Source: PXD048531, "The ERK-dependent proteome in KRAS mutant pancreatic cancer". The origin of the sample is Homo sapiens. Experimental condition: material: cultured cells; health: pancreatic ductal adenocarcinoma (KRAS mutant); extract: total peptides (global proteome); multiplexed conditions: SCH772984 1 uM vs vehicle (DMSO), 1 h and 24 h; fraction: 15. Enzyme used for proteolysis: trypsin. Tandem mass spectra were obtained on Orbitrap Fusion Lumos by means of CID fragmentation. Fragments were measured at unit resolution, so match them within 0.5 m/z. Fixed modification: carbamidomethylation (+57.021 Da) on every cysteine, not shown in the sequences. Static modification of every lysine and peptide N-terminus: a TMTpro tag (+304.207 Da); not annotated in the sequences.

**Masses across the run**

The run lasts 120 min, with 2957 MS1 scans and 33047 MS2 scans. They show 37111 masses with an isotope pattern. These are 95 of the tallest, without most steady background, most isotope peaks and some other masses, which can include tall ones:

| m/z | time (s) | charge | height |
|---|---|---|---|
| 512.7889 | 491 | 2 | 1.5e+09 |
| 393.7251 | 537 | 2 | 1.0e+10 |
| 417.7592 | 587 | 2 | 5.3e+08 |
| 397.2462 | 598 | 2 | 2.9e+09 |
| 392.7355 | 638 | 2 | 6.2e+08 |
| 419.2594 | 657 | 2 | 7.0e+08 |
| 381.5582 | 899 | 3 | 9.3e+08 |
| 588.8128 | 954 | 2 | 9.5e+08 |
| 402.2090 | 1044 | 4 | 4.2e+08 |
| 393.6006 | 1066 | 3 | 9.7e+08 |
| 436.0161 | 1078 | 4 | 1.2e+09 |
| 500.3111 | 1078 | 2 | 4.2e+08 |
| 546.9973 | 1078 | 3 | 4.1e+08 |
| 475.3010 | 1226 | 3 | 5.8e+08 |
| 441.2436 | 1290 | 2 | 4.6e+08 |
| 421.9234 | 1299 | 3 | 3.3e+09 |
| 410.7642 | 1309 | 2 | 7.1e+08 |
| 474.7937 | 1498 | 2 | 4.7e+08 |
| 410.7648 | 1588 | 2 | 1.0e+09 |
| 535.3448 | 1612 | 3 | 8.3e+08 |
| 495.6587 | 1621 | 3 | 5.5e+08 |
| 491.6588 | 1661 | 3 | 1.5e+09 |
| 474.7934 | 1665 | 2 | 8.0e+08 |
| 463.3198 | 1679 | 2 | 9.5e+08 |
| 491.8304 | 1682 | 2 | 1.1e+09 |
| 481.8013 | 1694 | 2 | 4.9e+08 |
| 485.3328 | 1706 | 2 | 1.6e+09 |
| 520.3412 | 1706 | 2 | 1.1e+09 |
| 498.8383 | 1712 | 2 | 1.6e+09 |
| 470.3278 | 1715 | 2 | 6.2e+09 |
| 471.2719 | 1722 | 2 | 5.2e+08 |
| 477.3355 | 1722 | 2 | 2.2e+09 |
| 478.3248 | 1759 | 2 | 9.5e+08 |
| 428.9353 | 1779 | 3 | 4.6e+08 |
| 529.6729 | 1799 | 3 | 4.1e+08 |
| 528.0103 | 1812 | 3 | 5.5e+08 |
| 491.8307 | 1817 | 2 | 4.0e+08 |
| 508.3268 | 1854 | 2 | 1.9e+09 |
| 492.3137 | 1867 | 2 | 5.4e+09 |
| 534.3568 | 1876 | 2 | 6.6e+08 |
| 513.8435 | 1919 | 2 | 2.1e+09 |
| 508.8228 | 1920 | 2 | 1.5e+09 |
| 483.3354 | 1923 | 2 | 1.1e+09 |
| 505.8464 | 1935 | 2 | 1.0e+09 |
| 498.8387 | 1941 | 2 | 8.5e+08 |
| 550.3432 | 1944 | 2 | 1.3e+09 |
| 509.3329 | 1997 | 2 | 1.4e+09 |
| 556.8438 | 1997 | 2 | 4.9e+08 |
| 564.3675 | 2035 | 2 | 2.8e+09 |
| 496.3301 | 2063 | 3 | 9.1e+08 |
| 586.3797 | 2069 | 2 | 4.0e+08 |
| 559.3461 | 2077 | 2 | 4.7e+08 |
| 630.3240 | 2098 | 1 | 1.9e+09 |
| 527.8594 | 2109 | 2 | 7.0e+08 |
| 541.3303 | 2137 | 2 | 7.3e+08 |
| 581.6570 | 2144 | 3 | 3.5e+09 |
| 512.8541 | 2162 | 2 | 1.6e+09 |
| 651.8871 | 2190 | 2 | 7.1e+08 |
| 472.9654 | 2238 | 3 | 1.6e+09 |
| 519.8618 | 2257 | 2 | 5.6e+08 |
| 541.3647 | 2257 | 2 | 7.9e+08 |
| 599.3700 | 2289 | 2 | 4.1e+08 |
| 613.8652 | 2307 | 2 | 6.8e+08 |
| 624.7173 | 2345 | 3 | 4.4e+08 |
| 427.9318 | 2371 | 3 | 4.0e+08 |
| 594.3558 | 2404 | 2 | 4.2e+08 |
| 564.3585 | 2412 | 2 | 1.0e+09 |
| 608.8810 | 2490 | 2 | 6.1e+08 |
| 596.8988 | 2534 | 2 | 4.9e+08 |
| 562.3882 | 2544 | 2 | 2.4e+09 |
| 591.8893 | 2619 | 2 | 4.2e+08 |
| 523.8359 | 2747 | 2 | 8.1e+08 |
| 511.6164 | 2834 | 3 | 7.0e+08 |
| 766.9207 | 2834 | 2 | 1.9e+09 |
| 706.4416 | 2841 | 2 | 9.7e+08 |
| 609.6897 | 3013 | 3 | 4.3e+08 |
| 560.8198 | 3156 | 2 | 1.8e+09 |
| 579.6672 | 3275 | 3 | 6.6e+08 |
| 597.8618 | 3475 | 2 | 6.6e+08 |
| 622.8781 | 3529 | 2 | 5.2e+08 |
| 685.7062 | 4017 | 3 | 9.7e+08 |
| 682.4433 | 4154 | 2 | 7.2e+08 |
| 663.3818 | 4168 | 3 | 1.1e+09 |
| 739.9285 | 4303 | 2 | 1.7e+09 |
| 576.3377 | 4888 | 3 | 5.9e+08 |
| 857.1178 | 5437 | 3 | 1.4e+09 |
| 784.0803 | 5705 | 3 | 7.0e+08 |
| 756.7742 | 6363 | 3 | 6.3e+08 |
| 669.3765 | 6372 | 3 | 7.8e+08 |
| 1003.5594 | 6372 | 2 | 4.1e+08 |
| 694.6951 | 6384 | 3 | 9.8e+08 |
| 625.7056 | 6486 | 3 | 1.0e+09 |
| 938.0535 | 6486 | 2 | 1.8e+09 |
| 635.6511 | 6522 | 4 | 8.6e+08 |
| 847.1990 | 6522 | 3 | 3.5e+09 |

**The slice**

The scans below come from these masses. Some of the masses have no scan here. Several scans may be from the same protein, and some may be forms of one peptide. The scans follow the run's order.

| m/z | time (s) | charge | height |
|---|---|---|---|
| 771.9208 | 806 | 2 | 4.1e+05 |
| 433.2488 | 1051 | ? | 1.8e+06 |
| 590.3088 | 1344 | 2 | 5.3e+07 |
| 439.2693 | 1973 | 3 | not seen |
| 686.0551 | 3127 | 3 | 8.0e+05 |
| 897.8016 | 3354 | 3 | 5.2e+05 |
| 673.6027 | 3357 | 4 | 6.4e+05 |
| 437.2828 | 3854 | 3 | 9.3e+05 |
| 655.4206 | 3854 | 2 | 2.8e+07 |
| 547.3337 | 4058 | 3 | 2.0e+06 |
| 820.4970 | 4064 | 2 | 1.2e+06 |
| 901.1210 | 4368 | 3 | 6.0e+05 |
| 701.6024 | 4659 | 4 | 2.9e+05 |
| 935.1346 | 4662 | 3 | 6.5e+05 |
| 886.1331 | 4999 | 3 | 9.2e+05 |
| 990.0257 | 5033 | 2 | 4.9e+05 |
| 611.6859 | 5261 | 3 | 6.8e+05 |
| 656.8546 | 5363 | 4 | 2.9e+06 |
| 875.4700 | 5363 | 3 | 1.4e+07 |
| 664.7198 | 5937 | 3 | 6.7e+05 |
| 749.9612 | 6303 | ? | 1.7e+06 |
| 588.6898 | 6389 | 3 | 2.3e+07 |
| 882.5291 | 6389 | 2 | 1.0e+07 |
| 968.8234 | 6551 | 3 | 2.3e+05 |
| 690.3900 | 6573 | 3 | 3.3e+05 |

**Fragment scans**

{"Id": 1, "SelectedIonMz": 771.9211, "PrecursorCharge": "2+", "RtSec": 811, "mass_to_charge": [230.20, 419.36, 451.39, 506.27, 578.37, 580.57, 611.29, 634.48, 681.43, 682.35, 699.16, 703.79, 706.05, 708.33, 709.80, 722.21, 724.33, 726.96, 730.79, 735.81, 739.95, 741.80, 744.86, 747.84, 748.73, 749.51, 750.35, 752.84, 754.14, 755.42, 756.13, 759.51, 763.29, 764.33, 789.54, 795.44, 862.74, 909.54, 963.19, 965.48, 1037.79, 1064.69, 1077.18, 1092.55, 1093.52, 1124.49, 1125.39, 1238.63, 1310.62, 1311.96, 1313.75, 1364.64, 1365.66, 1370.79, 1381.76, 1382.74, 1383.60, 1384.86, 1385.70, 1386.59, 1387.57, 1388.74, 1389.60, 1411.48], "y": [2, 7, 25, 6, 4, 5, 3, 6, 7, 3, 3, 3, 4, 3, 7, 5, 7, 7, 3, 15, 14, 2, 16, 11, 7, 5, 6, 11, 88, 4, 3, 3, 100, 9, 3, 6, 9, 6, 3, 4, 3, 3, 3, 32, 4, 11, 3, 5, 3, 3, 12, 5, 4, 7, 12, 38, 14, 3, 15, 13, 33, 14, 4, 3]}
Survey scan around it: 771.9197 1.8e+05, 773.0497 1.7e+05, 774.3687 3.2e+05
Peptide: NSQNNTEK
How sure: almost certain
Source protein: 1-phosphatidylinositol 3-phosphate 5-kinase (PIKFYVE, Q9Y2I7)
Fragment assignments: 451.39 y1, 580.57 y2, 681.43 y3, 795.44 y4, 909.54 y5, 1124.49 y7, 419.36 b1, 506.27 b2, 634.48 b3, 1092.55 b7, 763.29 parent-H2O^2, 682.35 y3 isotope, 1093.52 b7 isotope, 1125.39 y7 isotope

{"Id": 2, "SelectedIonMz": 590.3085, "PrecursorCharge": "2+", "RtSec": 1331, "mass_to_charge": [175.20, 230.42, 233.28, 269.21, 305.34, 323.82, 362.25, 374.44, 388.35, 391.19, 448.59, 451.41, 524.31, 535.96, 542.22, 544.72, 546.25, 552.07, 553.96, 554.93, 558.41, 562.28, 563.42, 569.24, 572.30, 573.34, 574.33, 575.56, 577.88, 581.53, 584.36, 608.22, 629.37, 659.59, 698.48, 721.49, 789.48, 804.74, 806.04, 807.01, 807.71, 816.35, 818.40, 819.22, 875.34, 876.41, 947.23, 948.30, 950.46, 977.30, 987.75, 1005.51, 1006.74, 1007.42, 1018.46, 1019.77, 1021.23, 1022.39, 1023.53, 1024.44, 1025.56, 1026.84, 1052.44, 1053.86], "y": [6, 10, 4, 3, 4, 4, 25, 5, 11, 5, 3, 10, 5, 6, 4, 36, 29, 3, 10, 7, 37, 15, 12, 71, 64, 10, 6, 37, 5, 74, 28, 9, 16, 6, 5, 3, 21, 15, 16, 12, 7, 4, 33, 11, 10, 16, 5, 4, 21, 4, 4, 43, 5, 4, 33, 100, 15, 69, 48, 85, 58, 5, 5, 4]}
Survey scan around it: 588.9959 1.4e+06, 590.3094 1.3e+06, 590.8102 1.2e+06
Peptide: GPLGCSER
How sure: almost certain
Source protein: Cation-independent mannose-6-phosphate receptor (IGF2R, P11717)
Fragment assignments: 175.20 y1, 391.19 y3, 608.22 y5, 818.40 y7, 362.25 b1, 572.30 b3, 629.37 b4, 789.48 b5, 876.41 b6, 1005.51 b7, 581.53 parent-H2O^2, 573.34 b3 isotope, 819.22 y7 isotope

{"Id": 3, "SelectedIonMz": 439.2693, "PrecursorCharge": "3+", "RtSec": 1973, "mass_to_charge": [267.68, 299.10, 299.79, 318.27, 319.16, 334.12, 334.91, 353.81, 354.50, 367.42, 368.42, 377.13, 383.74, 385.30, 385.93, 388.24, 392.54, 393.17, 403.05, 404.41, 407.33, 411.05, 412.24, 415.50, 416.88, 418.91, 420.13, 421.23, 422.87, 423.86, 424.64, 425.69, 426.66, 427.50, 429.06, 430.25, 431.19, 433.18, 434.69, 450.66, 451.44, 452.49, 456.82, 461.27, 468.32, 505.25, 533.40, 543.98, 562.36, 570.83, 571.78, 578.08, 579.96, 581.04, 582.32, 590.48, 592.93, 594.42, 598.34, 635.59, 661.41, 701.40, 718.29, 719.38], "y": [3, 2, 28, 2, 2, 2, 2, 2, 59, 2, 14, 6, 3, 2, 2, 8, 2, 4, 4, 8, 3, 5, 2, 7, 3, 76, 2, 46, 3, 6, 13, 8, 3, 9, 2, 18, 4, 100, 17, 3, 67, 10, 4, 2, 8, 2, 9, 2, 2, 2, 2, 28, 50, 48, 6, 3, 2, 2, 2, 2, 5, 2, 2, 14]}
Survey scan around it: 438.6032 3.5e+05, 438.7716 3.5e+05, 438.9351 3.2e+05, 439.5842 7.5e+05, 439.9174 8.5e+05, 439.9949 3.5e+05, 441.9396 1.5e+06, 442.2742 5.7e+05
Peptide: unknown

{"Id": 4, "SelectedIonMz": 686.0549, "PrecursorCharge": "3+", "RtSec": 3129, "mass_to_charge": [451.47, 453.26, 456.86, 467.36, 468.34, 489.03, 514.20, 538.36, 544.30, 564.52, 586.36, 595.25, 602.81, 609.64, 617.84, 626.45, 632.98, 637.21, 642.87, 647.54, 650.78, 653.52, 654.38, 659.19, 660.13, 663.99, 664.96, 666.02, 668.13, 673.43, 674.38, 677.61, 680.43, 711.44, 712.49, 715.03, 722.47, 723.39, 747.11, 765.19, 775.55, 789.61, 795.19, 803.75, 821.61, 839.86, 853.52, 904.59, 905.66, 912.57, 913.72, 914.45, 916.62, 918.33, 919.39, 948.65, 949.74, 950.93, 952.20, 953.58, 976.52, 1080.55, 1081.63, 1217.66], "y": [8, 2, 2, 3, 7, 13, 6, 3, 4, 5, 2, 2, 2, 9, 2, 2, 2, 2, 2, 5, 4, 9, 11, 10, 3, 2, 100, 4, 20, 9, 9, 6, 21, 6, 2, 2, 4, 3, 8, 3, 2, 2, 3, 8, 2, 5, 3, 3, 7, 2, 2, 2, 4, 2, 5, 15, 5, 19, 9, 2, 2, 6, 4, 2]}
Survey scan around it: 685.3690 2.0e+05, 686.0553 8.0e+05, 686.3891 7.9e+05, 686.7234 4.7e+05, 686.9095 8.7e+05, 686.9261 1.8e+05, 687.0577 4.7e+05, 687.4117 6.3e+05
Peptide: YSALNVQHQM(+15.99)LK
How sure: almost certain
Source protein: Golgi integral membrane protein 4 (GOLIM4, O00461)
Fragment assignments: 451.47 y1, 564.52 y2, 711.44 y3, 489.03 y5^2, 659.19 y8^2, 468.34 b1, 853.52 b5, 1080.55 b7, 609.64 b8^2, 673.43 b9^2, 747.11 b10^2, 803.75 b11^2, 821.61 y4-H2O, 680.43 parent-H2O^3, 712.49 y3 isotope, 1081.63 b7 isotope

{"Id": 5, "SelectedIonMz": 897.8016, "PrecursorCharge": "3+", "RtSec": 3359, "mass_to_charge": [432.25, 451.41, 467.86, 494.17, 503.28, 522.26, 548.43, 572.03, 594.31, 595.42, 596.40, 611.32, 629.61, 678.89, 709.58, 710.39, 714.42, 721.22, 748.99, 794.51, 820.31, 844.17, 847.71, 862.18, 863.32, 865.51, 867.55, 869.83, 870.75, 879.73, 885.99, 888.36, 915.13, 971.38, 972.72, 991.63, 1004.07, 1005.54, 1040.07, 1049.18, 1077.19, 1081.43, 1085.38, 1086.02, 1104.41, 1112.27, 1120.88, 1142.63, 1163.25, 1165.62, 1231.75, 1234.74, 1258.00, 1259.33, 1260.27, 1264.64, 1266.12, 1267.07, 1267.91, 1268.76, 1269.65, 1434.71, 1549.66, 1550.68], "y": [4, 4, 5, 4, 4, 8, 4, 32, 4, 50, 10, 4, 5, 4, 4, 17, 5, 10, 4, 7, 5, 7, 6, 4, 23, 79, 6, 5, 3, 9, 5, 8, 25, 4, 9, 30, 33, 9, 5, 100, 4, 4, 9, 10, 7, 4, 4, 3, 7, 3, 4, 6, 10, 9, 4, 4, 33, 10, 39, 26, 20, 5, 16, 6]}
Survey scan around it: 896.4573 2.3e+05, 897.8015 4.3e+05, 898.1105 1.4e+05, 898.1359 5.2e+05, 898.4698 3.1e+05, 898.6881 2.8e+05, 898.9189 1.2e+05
Peptide: GCPEDAAVCAVDKN(+0.98)GSK
How sure: almost certain
Source protein: Cation-independent mannose-6-phosphate receptor (IGF2R, P11717)
Fragment assignments: 451.41 y1, 595.42 y3, 710.39 y4, 1142.63 y5, 572.03 y5^2, 1258.00 y6, 629.61 y6^2, 678.89 y7^2, 714.42 y8^2, 794.51 y9^2, 844.17 y10^2, 879.73 y11^2, 915.13 y12^2, 972.72 y13^2, 1086.02 y15^2, 1165.62 y16^2, 522.26 b2, 863.32 b5, 1005.54 b7, 1104.41 b8, 1264.64 b9, 1434.71 b11, 1549.66 b12, 991.63 b13^2, 1049.18 b14^2, 596.40 y3 isotope, 1550.68 b12 isotope

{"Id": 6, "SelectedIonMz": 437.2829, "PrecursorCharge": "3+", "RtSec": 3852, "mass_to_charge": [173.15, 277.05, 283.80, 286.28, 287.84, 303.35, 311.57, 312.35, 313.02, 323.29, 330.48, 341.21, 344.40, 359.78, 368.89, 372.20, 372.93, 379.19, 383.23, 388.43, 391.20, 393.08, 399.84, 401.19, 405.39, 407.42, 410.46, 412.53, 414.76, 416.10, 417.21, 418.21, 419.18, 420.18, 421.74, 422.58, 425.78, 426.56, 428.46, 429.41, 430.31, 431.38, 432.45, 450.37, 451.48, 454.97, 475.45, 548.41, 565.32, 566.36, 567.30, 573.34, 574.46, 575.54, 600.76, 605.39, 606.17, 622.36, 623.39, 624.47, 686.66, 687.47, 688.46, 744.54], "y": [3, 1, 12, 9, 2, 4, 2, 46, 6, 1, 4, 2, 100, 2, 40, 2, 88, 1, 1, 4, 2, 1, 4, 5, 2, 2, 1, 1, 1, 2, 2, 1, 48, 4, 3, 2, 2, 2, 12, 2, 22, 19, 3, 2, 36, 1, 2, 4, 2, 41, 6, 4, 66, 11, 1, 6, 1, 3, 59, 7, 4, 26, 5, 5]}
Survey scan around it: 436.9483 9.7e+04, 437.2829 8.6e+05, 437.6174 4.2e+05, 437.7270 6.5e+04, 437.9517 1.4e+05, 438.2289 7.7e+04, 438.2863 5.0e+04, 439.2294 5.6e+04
Peptide: LGVIGDK
How sure: almost certain
Source protein: Cation-independent mannose-6-phosphate receptor (IGF2R, P11717)
Fragment assignments: 451.48 y1, 566.36 y2, 283.80 y2^2, 623.39 y3, 312.35 y3^2, 368.89 y4^2, 574.46 b3, 687.47 b4, 344.40 b4^2, 744.54 b5, 372.93 b5^2, 430.31 b6^2, 548.41 y2-H2O, 605.39 y3-H2O, 567.30 y2 isotope, 575.54 b3 isotope, 624.47 y3 isotope, 688.46 b4 isotope

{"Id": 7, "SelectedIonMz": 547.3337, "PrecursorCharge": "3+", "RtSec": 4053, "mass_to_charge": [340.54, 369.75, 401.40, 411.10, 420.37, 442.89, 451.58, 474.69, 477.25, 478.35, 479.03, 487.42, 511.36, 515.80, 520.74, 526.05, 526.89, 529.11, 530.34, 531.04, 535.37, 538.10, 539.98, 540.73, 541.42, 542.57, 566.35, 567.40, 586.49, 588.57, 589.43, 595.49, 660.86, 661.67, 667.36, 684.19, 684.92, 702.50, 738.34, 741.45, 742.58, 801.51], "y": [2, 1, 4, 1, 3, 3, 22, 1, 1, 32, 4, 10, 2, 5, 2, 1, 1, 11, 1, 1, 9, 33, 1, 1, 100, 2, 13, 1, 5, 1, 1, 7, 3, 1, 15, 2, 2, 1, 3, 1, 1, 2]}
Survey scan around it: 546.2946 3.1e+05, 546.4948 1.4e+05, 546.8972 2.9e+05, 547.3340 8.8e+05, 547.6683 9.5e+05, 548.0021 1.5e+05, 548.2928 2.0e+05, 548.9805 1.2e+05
Peptide: GILNVTATDK
How sure: almost certain
Source protein: Heat shock 70 kDa protein 1A (HSPA1A, P0DMV8) (or a close relative)
Fragment assignments: 566.35 y2, 667.36 y3, 738.34 y4, 420.37 y5^2, 801.51 b5, 401.40 b5^2, 451.58 b6^2, 487.42 b7^2, 538.10 b8^2, 595.49 b9^2, 442.89 b6-H2O^2, 478.35 b7-H2O^2, 529.11 b8-H2O^2, 586.49 b9-H2O^2, 541.42 parent-H2O^3, 567.40 y2 isotope

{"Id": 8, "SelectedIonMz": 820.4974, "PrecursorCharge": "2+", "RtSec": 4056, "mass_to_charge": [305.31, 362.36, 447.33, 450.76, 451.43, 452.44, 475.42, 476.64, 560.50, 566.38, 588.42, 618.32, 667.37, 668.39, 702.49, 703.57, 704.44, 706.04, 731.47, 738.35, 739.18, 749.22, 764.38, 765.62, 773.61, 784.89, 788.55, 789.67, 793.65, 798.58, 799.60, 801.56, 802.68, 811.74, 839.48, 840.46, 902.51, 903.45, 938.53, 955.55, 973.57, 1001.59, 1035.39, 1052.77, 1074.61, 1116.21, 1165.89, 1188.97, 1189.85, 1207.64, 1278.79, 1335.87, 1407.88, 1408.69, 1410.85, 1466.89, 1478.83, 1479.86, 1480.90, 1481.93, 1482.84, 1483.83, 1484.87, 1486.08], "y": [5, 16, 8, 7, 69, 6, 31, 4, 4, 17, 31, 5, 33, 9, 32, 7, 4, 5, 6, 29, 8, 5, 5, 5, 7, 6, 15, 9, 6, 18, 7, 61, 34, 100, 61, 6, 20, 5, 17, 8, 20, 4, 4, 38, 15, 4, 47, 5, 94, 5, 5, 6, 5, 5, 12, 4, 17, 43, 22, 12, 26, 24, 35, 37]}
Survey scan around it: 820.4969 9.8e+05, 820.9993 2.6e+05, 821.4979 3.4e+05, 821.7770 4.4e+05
The same neutral mass as scan 7, in a different charge state and at about the same time. Recurring here: scan 7's b5, y2, y3 and y4.
Peptide: GILNVTATDK
How sure: almost certain
Source protein: Heat shock 70 kDa protein 1A (HSPA1A, P0DMV8) (or a close relative)
Fragment assignments: 451.43 y1, 566.38 y2, 667.37 y3, 738.35 y4, 839.48 y5, 938.53 y6, 1052.77 y7, 1165.89 y8, 1278.79 y9, 362.36 b1, 475.42 b2, 588.42 b3, 702.49 b4, 801.56 b5, 902.51 b6, 973.57 b7, 1074.61 b8, 1189.85 b9, 955.55 b7-H2O, 447.33 a2, 560.50 a3, 773.61 a5, 811.74 parent-H2O^2, 452.44 y1 isotope, 668.39 y3 isotope, 703.57 b4 isotope, 739.18 y4 isotope, 802.68 b5 isotope, 840.46 y5 isotope, 903.45 b6 isotope

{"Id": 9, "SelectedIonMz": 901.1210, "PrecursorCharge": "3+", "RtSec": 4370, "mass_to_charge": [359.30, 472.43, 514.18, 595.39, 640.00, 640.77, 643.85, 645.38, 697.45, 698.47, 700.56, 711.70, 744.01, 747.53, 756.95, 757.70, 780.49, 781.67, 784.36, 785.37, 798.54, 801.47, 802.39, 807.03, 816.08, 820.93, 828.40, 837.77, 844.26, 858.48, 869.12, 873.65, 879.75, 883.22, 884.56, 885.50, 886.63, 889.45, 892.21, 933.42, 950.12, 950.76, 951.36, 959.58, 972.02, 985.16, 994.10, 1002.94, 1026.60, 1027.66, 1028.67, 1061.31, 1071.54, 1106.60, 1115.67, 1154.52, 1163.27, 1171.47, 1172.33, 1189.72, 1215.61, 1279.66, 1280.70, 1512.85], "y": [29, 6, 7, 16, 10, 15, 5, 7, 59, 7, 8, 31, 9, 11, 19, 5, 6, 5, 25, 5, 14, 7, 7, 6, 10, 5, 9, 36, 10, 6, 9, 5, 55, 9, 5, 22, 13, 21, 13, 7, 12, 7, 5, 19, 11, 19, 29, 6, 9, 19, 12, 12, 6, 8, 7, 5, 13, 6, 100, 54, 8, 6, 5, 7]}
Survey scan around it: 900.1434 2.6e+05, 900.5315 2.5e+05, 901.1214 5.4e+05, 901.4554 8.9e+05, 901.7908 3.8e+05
Peptide: AEGGQGEQQPLSGSWTSPQLPSR
How sure: almost certain
Source protein: 1-phosphatidylinositol 3-phosphate 5-kinase (PIKFYVE, Q9Y2I7)
Fragment assignments: 359.30 y3, 472.43 y4, 697.45 y6, 784.36 y7, 885.50 y8, 1071.54 y9, 1215.61 y11, 1512.85 y14, 756.95 y14^2, 820.93 y15^2, 747.53 b5, 933.42 b7, 1189.72 b9, 595.39 b9^2, 700.56 b11^2, 744.01 b12^2, 816.08 b14^2, 959.58 b16^2, 1002.94 b17^2, 1115.67 b19^2, 1172.33 b20^2, 807.03 b14-H2O^2, 994.10 b17-H2O^2, 1106.60 b19-H2O^2, 698.47 y6 isotope, 785.37 y7 isotope, 886.63 y8 isotope

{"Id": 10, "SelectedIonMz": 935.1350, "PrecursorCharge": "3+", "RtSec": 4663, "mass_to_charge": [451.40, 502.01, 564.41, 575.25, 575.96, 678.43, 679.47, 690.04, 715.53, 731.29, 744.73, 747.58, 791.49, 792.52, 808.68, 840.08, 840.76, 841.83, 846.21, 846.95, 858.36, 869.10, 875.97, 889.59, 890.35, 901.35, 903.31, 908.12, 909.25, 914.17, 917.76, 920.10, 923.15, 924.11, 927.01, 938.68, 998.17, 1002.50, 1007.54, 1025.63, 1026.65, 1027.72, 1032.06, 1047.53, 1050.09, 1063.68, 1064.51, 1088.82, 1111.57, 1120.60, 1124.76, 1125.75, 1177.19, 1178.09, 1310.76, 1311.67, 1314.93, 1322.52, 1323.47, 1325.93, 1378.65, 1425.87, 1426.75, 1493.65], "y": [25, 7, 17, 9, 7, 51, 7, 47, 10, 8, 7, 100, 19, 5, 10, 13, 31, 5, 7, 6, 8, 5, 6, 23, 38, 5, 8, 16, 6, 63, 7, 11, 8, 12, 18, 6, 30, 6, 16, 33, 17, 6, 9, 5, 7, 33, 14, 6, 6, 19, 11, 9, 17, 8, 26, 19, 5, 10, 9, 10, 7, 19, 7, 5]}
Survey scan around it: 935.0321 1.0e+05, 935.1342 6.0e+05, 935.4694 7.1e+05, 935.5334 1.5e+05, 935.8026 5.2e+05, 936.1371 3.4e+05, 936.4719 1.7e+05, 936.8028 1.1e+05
Peptide: CEHDGVM(+15.99)TGAN(+0.98)GEVSFINIK
How sure: almost certain
Source protein: Eukaryotic translation initiation factor 3 subunit D (EIF3D, O15371)
Fragment assignments: 451.40 y1, 564.41 y2, 678.43 y3, 791.49 y4, 938.68 y5, 1025.63 y6, 1124.76 y7, 1310.76 y9, 1425.87 y10, 901.35 y14^2, 731.29 b3, 903.31 b5, 1002.50 b6, 575.25 b7^2, 1378.65 b10, 690.04 b10^2, 1493.65 b11, 747.58 b11^2, 840.76 b13^2, 890.35 b14^2, 1063.68 b17^2, 1120.60 b18^2, 1177.19 b19^2, 998.17 b16-H2O^2, 1111.57 b18-H2O^2, 679.47 y3 isotope, 792.52 y4 isotope, 1026.65 y6 isotope, 1125.75 y7 isotope, 1311.67 y9 isotope, 1426.75 y10 isotope

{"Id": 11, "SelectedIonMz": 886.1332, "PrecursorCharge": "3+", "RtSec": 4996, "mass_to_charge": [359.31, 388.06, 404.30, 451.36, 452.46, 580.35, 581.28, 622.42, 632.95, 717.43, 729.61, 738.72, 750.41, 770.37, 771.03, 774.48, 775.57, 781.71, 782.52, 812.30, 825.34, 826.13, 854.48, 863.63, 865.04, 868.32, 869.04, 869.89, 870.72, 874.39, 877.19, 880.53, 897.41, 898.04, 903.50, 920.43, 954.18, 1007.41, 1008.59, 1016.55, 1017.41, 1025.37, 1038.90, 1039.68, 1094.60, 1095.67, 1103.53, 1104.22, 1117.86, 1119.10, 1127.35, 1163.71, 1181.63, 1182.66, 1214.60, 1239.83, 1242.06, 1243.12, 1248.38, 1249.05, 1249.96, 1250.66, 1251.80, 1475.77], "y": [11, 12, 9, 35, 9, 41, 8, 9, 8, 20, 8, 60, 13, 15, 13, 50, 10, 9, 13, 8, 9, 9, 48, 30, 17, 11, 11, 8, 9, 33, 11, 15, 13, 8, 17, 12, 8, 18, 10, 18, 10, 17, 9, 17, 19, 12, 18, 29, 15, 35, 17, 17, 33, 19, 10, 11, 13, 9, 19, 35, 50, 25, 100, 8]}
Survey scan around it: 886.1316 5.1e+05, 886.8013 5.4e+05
Peptide: VW(+31.99)QLGSSSPNFTLEGHEK
How sure: highly likely
Source protein: Coatomer subunit beta' (COPB2, P35606)
Fragment assignments: 451.36 y1, 580.35 y2, 717.43 y3, 359.31 y3^2, 774.48 y4, 903.50 y5, 1016.55 y6, 632.95 y8^2, 1475.77 y10, 738.72 y10^2, 825.34 y12^2, 869.04 y13^2, 897.41 y14^2, 954.18 y15^2, 1127.35 y17^2, 404.30 b1, 622.42 b2, 750.41 b3, 863.63 b4, 920.43 b5, 1007.41 b6, 1094.60 b7, 1181.63 b8, 770.37 b11^2, 1038.90 b16^2, 1103.53 b17^2, 1163.71 b8-H2O, 452.46 y1 isotope, 581.28 y2 isotope, 775.57 y4 isotope, 1008.59 b6 isotope, 1017.41 y6 isotope, 1095.67 b7 isotope, 1182.66 b8 isotope

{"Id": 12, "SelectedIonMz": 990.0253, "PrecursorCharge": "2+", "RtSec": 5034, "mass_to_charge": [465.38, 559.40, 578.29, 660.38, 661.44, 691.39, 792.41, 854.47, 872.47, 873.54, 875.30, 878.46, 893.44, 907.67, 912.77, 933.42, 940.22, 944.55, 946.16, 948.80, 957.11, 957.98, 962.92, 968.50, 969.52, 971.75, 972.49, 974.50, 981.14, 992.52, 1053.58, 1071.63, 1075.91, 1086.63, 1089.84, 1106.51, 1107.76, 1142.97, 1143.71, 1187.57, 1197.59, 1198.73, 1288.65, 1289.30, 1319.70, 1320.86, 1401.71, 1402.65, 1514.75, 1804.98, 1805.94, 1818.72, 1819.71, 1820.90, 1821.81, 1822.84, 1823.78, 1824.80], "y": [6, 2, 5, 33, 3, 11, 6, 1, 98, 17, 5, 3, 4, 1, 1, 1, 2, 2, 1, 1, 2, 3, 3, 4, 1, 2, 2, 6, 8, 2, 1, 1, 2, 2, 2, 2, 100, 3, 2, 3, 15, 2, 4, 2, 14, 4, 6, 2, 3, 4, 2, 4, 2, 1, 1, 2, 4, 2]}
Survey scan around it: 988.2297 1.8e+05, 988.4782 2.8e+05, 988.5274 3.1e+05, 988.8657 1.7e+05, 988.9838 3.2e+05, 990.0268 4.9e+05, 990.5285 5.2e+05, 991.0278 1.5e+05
Peptide: CILTTVDPDTGVIDR
How sure: almost certain
Source protein: Mitochondrial amidoxime reducing component 2 (MTARC2, Q969Z3)
Fragment assignments: 660.38 y6, 872.47 y8, 1187.57 y11, 1288.65 y12, 1401.71 y13, 1514.75 y14, 465.38 b1, 578.29 b2, 691.39 b3, 792.41 b4, 893.44 b5, 992.52 b6, 1107.76 b7, 1319.70 b9, 1804.98 b14, 854.47 y8-H2O, 974.50 b6-H2O, 981.14 parent-H2O^2, 661.44 y6 isotope, 873.54 y8 isotope, 1320.86 b9 isotope, 1805.94 b14 isotope

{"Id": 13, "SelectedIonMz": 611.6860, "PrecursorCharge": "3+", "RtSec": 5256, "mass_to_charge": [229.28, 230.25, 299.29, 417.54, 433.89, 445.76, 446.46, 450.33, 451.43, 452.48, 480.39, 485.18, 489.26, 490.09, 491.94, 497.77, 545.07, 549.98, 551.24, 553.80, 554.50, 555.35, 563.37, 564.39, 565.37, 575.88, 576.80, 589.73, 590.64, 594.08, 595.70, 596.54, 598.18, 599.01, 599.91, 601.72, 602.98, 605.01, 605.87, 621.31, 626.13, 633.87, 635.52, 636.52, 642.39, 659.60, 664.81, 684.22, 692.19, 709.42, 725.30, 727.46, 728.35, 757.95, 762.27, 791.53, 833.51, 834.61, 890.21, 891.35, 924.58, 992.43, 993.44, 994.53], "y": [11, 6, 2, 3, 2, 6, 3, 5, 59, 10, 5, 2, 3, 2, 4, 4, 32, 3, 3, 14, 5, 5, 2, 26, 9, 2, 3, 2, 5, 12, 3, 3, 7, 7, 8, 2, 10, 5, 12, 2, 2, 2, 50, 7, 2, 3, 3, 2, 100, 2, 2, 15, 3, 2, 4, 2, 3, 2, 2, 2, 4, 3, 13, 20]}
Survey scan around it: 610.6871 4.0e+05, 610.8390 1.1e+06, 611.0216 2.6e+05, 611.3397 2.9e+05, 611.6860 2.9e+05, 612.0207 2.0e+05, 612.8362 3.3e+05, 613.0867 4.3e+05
Peptide: CALLAGSEYLK
How sure: almost certain
Source protein: Eukaryotic translation initiation factor 3 subunit D (EIF3D, O15371)
Fragment assignments: 451.43 y1, 564.39 y2, 727.46 y3, 833.51 b5, 553.80 b8^2, 635.52 b9^2, 692.19 b10^2, 709.42 y3-H2O, 545.07 b8-H2O^2, 621.31 a3, 605.87 parent-H2O^3, 452.48 y1 isotope, 565.37 y2 isotope, 728.35 y3 isotope

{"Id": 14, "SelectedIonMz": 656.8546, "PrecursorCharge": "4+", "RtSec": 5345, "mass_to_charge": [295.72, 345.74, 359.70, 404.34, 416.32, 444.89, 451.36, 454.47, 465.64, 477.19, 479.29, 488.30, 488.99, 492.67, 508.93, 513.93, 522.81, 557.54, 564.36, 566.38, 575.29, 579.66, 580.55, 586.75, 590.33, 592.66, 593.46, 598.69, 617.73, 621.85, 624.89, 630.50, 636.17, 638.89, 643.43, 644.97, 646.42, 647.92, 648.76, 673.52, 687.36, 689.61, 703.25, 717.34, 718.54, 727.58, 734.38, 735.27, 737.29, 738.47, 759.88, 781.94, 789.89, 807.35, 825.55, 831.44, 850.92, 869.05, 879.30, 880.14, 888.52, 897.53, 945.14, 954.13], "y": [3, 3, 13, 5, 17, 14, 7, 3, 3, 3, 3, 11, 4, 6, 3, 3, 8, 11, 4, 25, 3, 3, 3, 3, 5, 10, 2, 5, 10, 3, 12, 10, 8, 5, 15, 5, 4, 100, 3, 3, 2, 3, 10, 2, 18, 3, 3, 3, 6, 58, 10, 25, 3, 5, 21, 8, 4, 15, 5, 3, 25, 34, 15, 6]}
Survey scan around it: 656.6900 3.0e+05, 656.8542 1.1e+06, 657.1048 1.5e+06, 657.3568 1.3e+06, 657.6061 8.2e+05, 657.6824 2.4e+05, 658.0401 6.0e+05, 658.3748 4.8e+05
Against scan 11, the neutral mass is about 31.99 Da lighter. The peaks in common include that scan's b1, y1, y3, y10^2, y12^2, y13^2, y14^2 and y15^2. Shifted by that mass: that scan's b2 to 590.33, b3 to 718.54, b4 to 831.44, b5 to 888.52.
Peptide: VWQLGSSSPNFTLEGHEK
How sure: almost certain
Source protein: Coatomer subunit beta' (COPB2, P35606)
Fragment assignments: 451.36 y1, 717.34 y3, 738.47 y10^2, 781.94 y11^2, 825.55 y12^2, 869.05 y13^2, 897.53 y14^2, 954.13 y15^2, 404.34 b1, 590.33 b2, 718.54 b3, 831.44 b4, 888.52 b5, 444.89 b5^2, 488.30 b6^2, 945.14 y15-H2O^2, 359.70 b3^2 or y3^2

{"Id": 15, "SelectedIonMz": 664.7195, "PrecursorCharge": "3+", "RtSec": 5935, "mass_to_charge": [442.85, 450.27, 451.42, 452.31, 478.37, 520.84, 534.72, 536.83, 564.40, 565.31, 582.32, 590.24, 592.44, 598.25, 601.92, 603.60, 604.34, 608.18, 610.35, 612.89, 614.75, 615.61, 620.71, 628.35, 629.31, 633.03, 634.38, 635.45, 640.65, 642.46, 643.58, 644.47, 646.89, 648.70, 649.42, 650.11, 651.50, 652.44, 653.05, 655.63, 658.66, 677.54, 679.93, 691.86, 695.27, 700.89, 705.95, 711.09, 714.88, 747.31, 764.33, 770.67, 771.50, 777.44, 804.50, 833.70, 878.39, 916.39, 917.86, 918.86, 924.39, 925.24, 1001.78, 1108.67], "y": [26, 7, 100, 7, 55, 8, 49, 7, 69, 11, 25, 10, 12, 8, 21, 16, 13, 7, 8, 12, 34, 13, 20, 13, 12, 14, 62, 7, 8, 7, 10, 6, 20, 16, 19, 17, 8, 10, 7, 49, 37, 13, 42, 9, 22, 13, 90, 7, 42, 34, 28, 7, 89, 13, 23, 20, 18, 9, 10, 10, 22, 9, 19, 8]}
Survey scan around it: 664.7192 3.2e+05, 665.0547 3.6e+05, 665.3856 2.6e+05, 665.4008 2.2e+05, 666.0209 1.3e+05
Peptide: VDDIHAICSLLK
How sure: almost certain
Source protein: Rac GTPase-activating protein 1 (RACGAP1, Q9H0H5)
Fragment assignments: 451.42 y1, 564.40 y2, 677.54 y3, 764.33 y4, 924.39 y5, 1108.67 y7, 679.93 y9^2, 634.38 b3, 747.31 b4, 442.85 b5^2, 478.37 b6^2, 534.72 b7^2, 614.75 b8^2, 714.88 b10^2, 771.50 b11^2, 649.42 b9-H2O^2, 705.95 b10-H2O^2, 452.31 y1 isotope, 565.31 y2 isotope, 635.45 b3 isotope, 925.24 y5 isotope

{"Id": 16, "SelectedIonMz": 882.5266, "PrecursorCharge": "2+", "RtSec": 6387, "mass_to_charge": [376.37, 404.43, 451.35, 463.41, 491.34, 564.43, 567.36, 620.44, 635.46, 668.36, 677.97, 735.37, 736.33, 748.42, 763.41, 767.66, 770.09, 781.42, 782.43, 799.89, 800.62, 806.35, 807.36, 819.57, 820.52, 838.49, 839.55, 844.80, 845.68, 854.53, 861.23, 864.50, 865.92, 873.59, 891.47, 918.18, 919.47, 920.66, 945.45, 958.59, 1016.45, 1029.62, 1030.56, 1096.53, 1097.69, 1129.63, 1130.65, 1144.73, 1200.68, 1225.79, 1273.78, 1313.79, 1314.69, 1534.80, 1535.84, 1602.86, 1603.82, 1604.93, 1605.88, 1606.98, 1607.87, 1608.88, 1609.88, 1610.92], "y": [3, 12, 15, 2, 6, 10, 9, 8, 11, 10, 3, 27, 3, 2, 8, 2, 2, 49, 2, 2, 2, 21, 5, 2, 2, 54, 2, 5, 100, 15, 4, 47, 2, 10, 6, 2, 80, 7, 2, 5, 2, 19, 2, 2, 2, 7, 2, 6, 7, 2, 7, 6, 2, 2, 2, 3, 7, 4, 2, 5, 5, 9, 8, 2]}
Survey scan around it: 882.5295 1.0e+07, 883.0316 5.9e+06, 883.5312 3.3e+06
Peptide: WEDAIPLALK
How sure: highly likely
Source protein: Leukotriene A-4 hydrolase (LTA4H, P09960)
Fragment assignments: 451.35 y1, 564.43 y2, 635.46 y3, 748.42 y4, 845.68 y5, 958.59 y6, 1029.62 y7, 1144.73 y8, 1273.78 y9, 491.34 b1, 620.44 b2, 735.37 b3, 806.35 b4, 919.47 b5, 1129.63 b7, 1200.68 b8, 1313.79 b9, 463.41 a1, 891.47 a5, 873.59 parent-H2O^2, 736.33 b3 isotope, 807.36 b4 isotope, 920.66 b5 isotope, 1030.56 y7 isotope, 1130.65 b7 isotope, 1314.69 b9 isotope

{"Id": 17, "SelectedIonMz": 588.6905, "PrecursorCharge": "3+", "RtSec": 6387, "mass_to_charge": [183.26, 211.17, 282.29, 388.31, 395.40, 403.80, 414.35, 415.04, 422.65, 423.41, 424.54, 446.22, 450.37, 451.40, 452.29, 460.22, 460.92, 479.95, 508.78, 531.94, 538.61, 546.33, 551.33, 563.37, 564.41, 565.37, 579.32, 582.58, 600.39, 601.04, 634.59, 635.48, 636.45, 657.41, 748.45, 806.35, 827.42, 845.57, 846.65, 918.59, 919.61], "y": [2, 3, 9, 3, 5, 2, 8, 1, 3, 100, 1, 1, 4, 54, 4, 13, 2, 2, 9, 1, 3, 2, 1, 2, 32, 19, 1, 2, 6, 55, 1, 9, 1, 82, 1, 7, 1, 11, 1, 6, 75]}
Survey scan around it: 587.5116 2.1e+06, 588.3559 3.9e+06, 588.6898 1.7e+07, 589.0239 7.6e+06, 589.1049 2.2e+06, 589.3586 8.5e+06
The same neutral mass as scan 16, at another charge and at about the same time. Shared peaks include scan 16's b4, b5, y1, y2, y3 and y5.
Peptide: WEDAIPLALK
How sure: almost certain
Source protein: Leukotriene A-4 hydrolase (LTA4H, P09960)
Fragment assignments: 451.40 y1, 564.41 y2, 635.48 y3, 845.57 y5, 423.41 y5^2, 806.35 b4, 919.61 b5, 460.22 b5^2, 508.78 b6^2, 601.04 b8^2, 657.41 b9^2, 414.35 y5-H2O^2, 452.29 y1 isotope, 636.45 y3 isotope, 846.65 y5 isotope

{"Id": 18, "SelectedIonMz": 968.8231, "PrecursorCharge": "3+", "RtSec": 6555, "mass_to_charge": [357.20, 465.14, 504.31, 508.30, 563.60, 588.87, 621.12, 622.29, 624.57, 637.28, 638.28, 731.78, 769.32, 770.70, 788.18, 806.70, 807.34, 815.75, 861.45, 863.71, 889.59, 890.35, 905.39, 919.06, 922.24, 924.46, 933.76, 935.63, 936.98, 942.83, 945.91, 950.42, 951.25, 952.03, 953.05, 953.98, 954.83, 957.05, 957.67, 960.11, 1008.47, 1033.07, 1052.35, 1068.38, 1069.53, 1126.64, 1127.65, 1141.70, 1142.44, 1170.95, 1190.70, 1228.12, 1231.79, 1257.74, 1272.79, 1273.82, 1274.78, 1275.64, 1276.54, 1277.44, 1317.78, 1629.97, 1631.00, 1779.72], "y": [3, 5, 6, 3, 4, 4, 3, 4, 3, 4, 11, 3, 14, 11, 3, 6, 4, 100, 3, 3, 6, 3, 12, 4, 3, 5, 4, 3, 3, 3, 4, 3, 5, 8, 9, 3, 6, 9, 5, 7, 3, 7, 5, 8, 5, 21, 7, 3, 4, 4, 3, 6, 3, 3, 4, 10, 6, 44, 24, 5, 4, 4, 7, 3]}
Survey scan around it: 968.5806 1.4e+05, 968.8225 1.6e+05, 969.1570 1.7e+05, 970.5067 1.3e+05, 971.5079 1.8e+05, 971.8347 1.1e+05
Peptide: CPPETDDGVPCVFPFIFNGK
How sure: almost certain
Source protein: Cation-independent mannose-6-phosphate receptor (IGF2R, P11717)
Fragment assignments: 508.30 y2, 622.29 y3, 769.32 y4, 1126.64 y7, 1273.82 y8, 1629.97 y11, 815.75 y11^2, 951.25 y14^2, 1008.47 y15^2, 465.14 b1, 889.59 b5, 1275.64 b9, 638.28 b9^2, 1127.65 y7 isotope, 1274.78 y8 isotope, 1276.54 b9 isotope

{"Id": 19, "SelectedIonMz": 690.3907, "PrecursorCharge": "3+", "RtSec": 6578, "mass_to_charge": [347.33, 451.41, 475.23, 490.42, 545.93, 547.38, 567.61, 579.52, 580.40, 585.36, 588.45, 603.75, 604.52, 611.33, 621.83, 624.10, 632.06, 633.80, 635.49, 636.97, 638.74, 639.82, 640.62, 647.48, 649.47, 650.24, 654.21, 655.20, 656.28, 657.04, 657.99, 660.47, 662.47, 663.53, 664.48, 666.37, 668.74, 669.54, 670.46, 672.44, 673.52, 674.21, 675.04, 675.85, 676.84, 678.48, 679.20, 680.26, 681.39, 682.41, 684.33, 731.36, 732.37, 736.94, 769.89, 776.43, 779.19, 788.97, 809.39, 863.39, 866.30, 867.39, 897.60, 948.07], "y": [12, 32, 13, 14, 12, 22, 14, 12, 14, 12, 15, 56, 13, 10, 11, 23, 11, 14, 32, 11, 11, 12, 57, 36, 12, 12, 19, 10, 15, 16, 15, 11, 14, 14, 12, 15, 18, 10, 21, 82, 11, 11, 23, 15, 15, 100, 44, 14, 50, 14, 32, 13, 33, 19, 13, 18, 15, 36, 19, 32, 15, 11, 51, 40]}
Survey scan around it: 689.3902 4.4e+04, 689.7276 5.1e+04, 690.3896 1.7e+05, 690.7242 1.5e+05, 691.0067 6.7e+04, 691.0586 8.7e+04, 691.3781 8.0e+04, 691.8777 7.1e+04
Peptide: VFDSLLNLSSTLQATR
How sure: highly likely
Source protein: Claudin-1 (CLDN1, O95832)
Fragment assignments: 347.33 y3, 475.23 y4, 588.45 y5, 776.43 y7, 863.39 y8, 545.93 y10^2, 666.37 b3, 603.75 b8^2, 647.48 b9^2, 897.60 b14^2, 948.07 b15^2, 732.37 b11-H2O^2, 788.97 b12-H2O^2, 684.33 parent-H2O^3

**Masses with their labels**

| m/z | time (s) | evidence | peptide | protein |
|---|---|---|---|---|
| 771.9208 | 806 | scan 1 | NSQNNTEK | PIKFYVE |
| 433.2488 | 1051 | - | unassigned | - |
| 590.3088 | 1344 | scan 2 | GPLGCSER | IGF2R |
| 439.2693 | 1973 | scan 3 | unassigned | - |
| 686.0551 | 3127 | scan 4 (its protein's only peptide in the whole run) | YSALNVQHQM(+15.99)LK | GOLIM4 (rests on one peptide) |
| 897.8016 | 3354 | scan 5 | GCPEDAAVCAVDKN(+0.98)GSK | IGF2R |
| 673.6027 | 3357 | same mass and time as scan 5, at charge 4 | GCPEDAAVCAVDKN(+0.98)GSK | IGF2R |
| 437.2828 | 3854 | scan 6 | LGVIGDK | IGF2R |
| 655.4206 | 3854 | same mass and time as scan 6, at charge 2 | LGVIGDK | IGF2R |
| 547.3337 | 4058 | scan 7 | GILNVTATDK | HSPA1A (or a close relative) |
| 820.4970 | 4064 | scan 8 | GILNVTATDK | HSPA1A (or a close relative) |
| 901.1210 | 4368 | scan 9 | AEGGQGEQQPLSGSWTSPQLPSR | PIKFYVE |
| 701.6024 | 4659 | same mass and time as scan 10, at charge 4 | CEHDGVM(+15.99)TGAN(+0.98)GEVSFINIK | EIF3D |
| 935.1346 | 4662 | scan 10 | CEHDGVM(+15.99)TGAN(+0.98)GEVSFINIK | EIF3D |
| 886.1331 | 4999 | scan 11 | VW(+31.99)QLGSSSPNFTLEGHEK | COPB2 |
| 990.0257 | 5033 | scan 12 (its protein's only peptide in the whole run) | CILTTVDPDTGVIDR | MTARC2 (rests on one peptide) |
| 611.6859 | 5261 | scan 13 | CALLAGSEYLK | EIF3D |
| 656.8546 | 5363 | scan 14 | VWQLGSSSPNFTLEGHEK | COPB2 |
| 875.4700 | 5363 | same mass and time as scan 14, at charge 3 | VWQLGSSSPNFTLEGHEK | COPB2 |
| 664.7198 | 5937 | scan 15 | VDDIHAICSLLK | RACGAP1 |
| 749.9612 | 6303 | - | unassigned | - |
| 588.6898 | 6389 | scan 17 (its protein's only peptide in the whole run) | WEDAIPLALK | LTA4H (rests on one peptide) |
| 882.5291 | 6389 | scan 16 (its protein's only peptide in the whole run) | WEDAIPLALK | LTA4H (rests on one peptide) |
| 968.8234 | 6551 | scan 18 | CPPETDDGVPCVFPFIFNGK | IGF2R |
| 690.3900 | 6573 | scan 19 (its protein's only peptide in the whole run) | VFDSLLNLSSTLQATR | CLDN1 (rests on one peptide) |

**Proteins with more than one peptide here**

- Scans 1 and 9: 2 peptides of 1-phosphatidylinositol 3-phosphate 5-kinase (PIKFYVE, Q9Y2I7). These scans cover residues 60-82 and 1923-1930 of its 2098 residues.
- Scans 2, 5, 6 and 18: 4 peptides of Cation-independent mannose-6-phosphate receptor (IGF2R, P11717). These scans cover residues 530-546, 1893-1912, 2035-2042 and 2065-2071 of its 2491 residues.
- Scans 10 and 13: 2 peptides of Eukaryotic translation initiation factor 3 subunit D (EIF3D, O15371). These scans cover residues 375-394 and 438-448 of its 548 residues.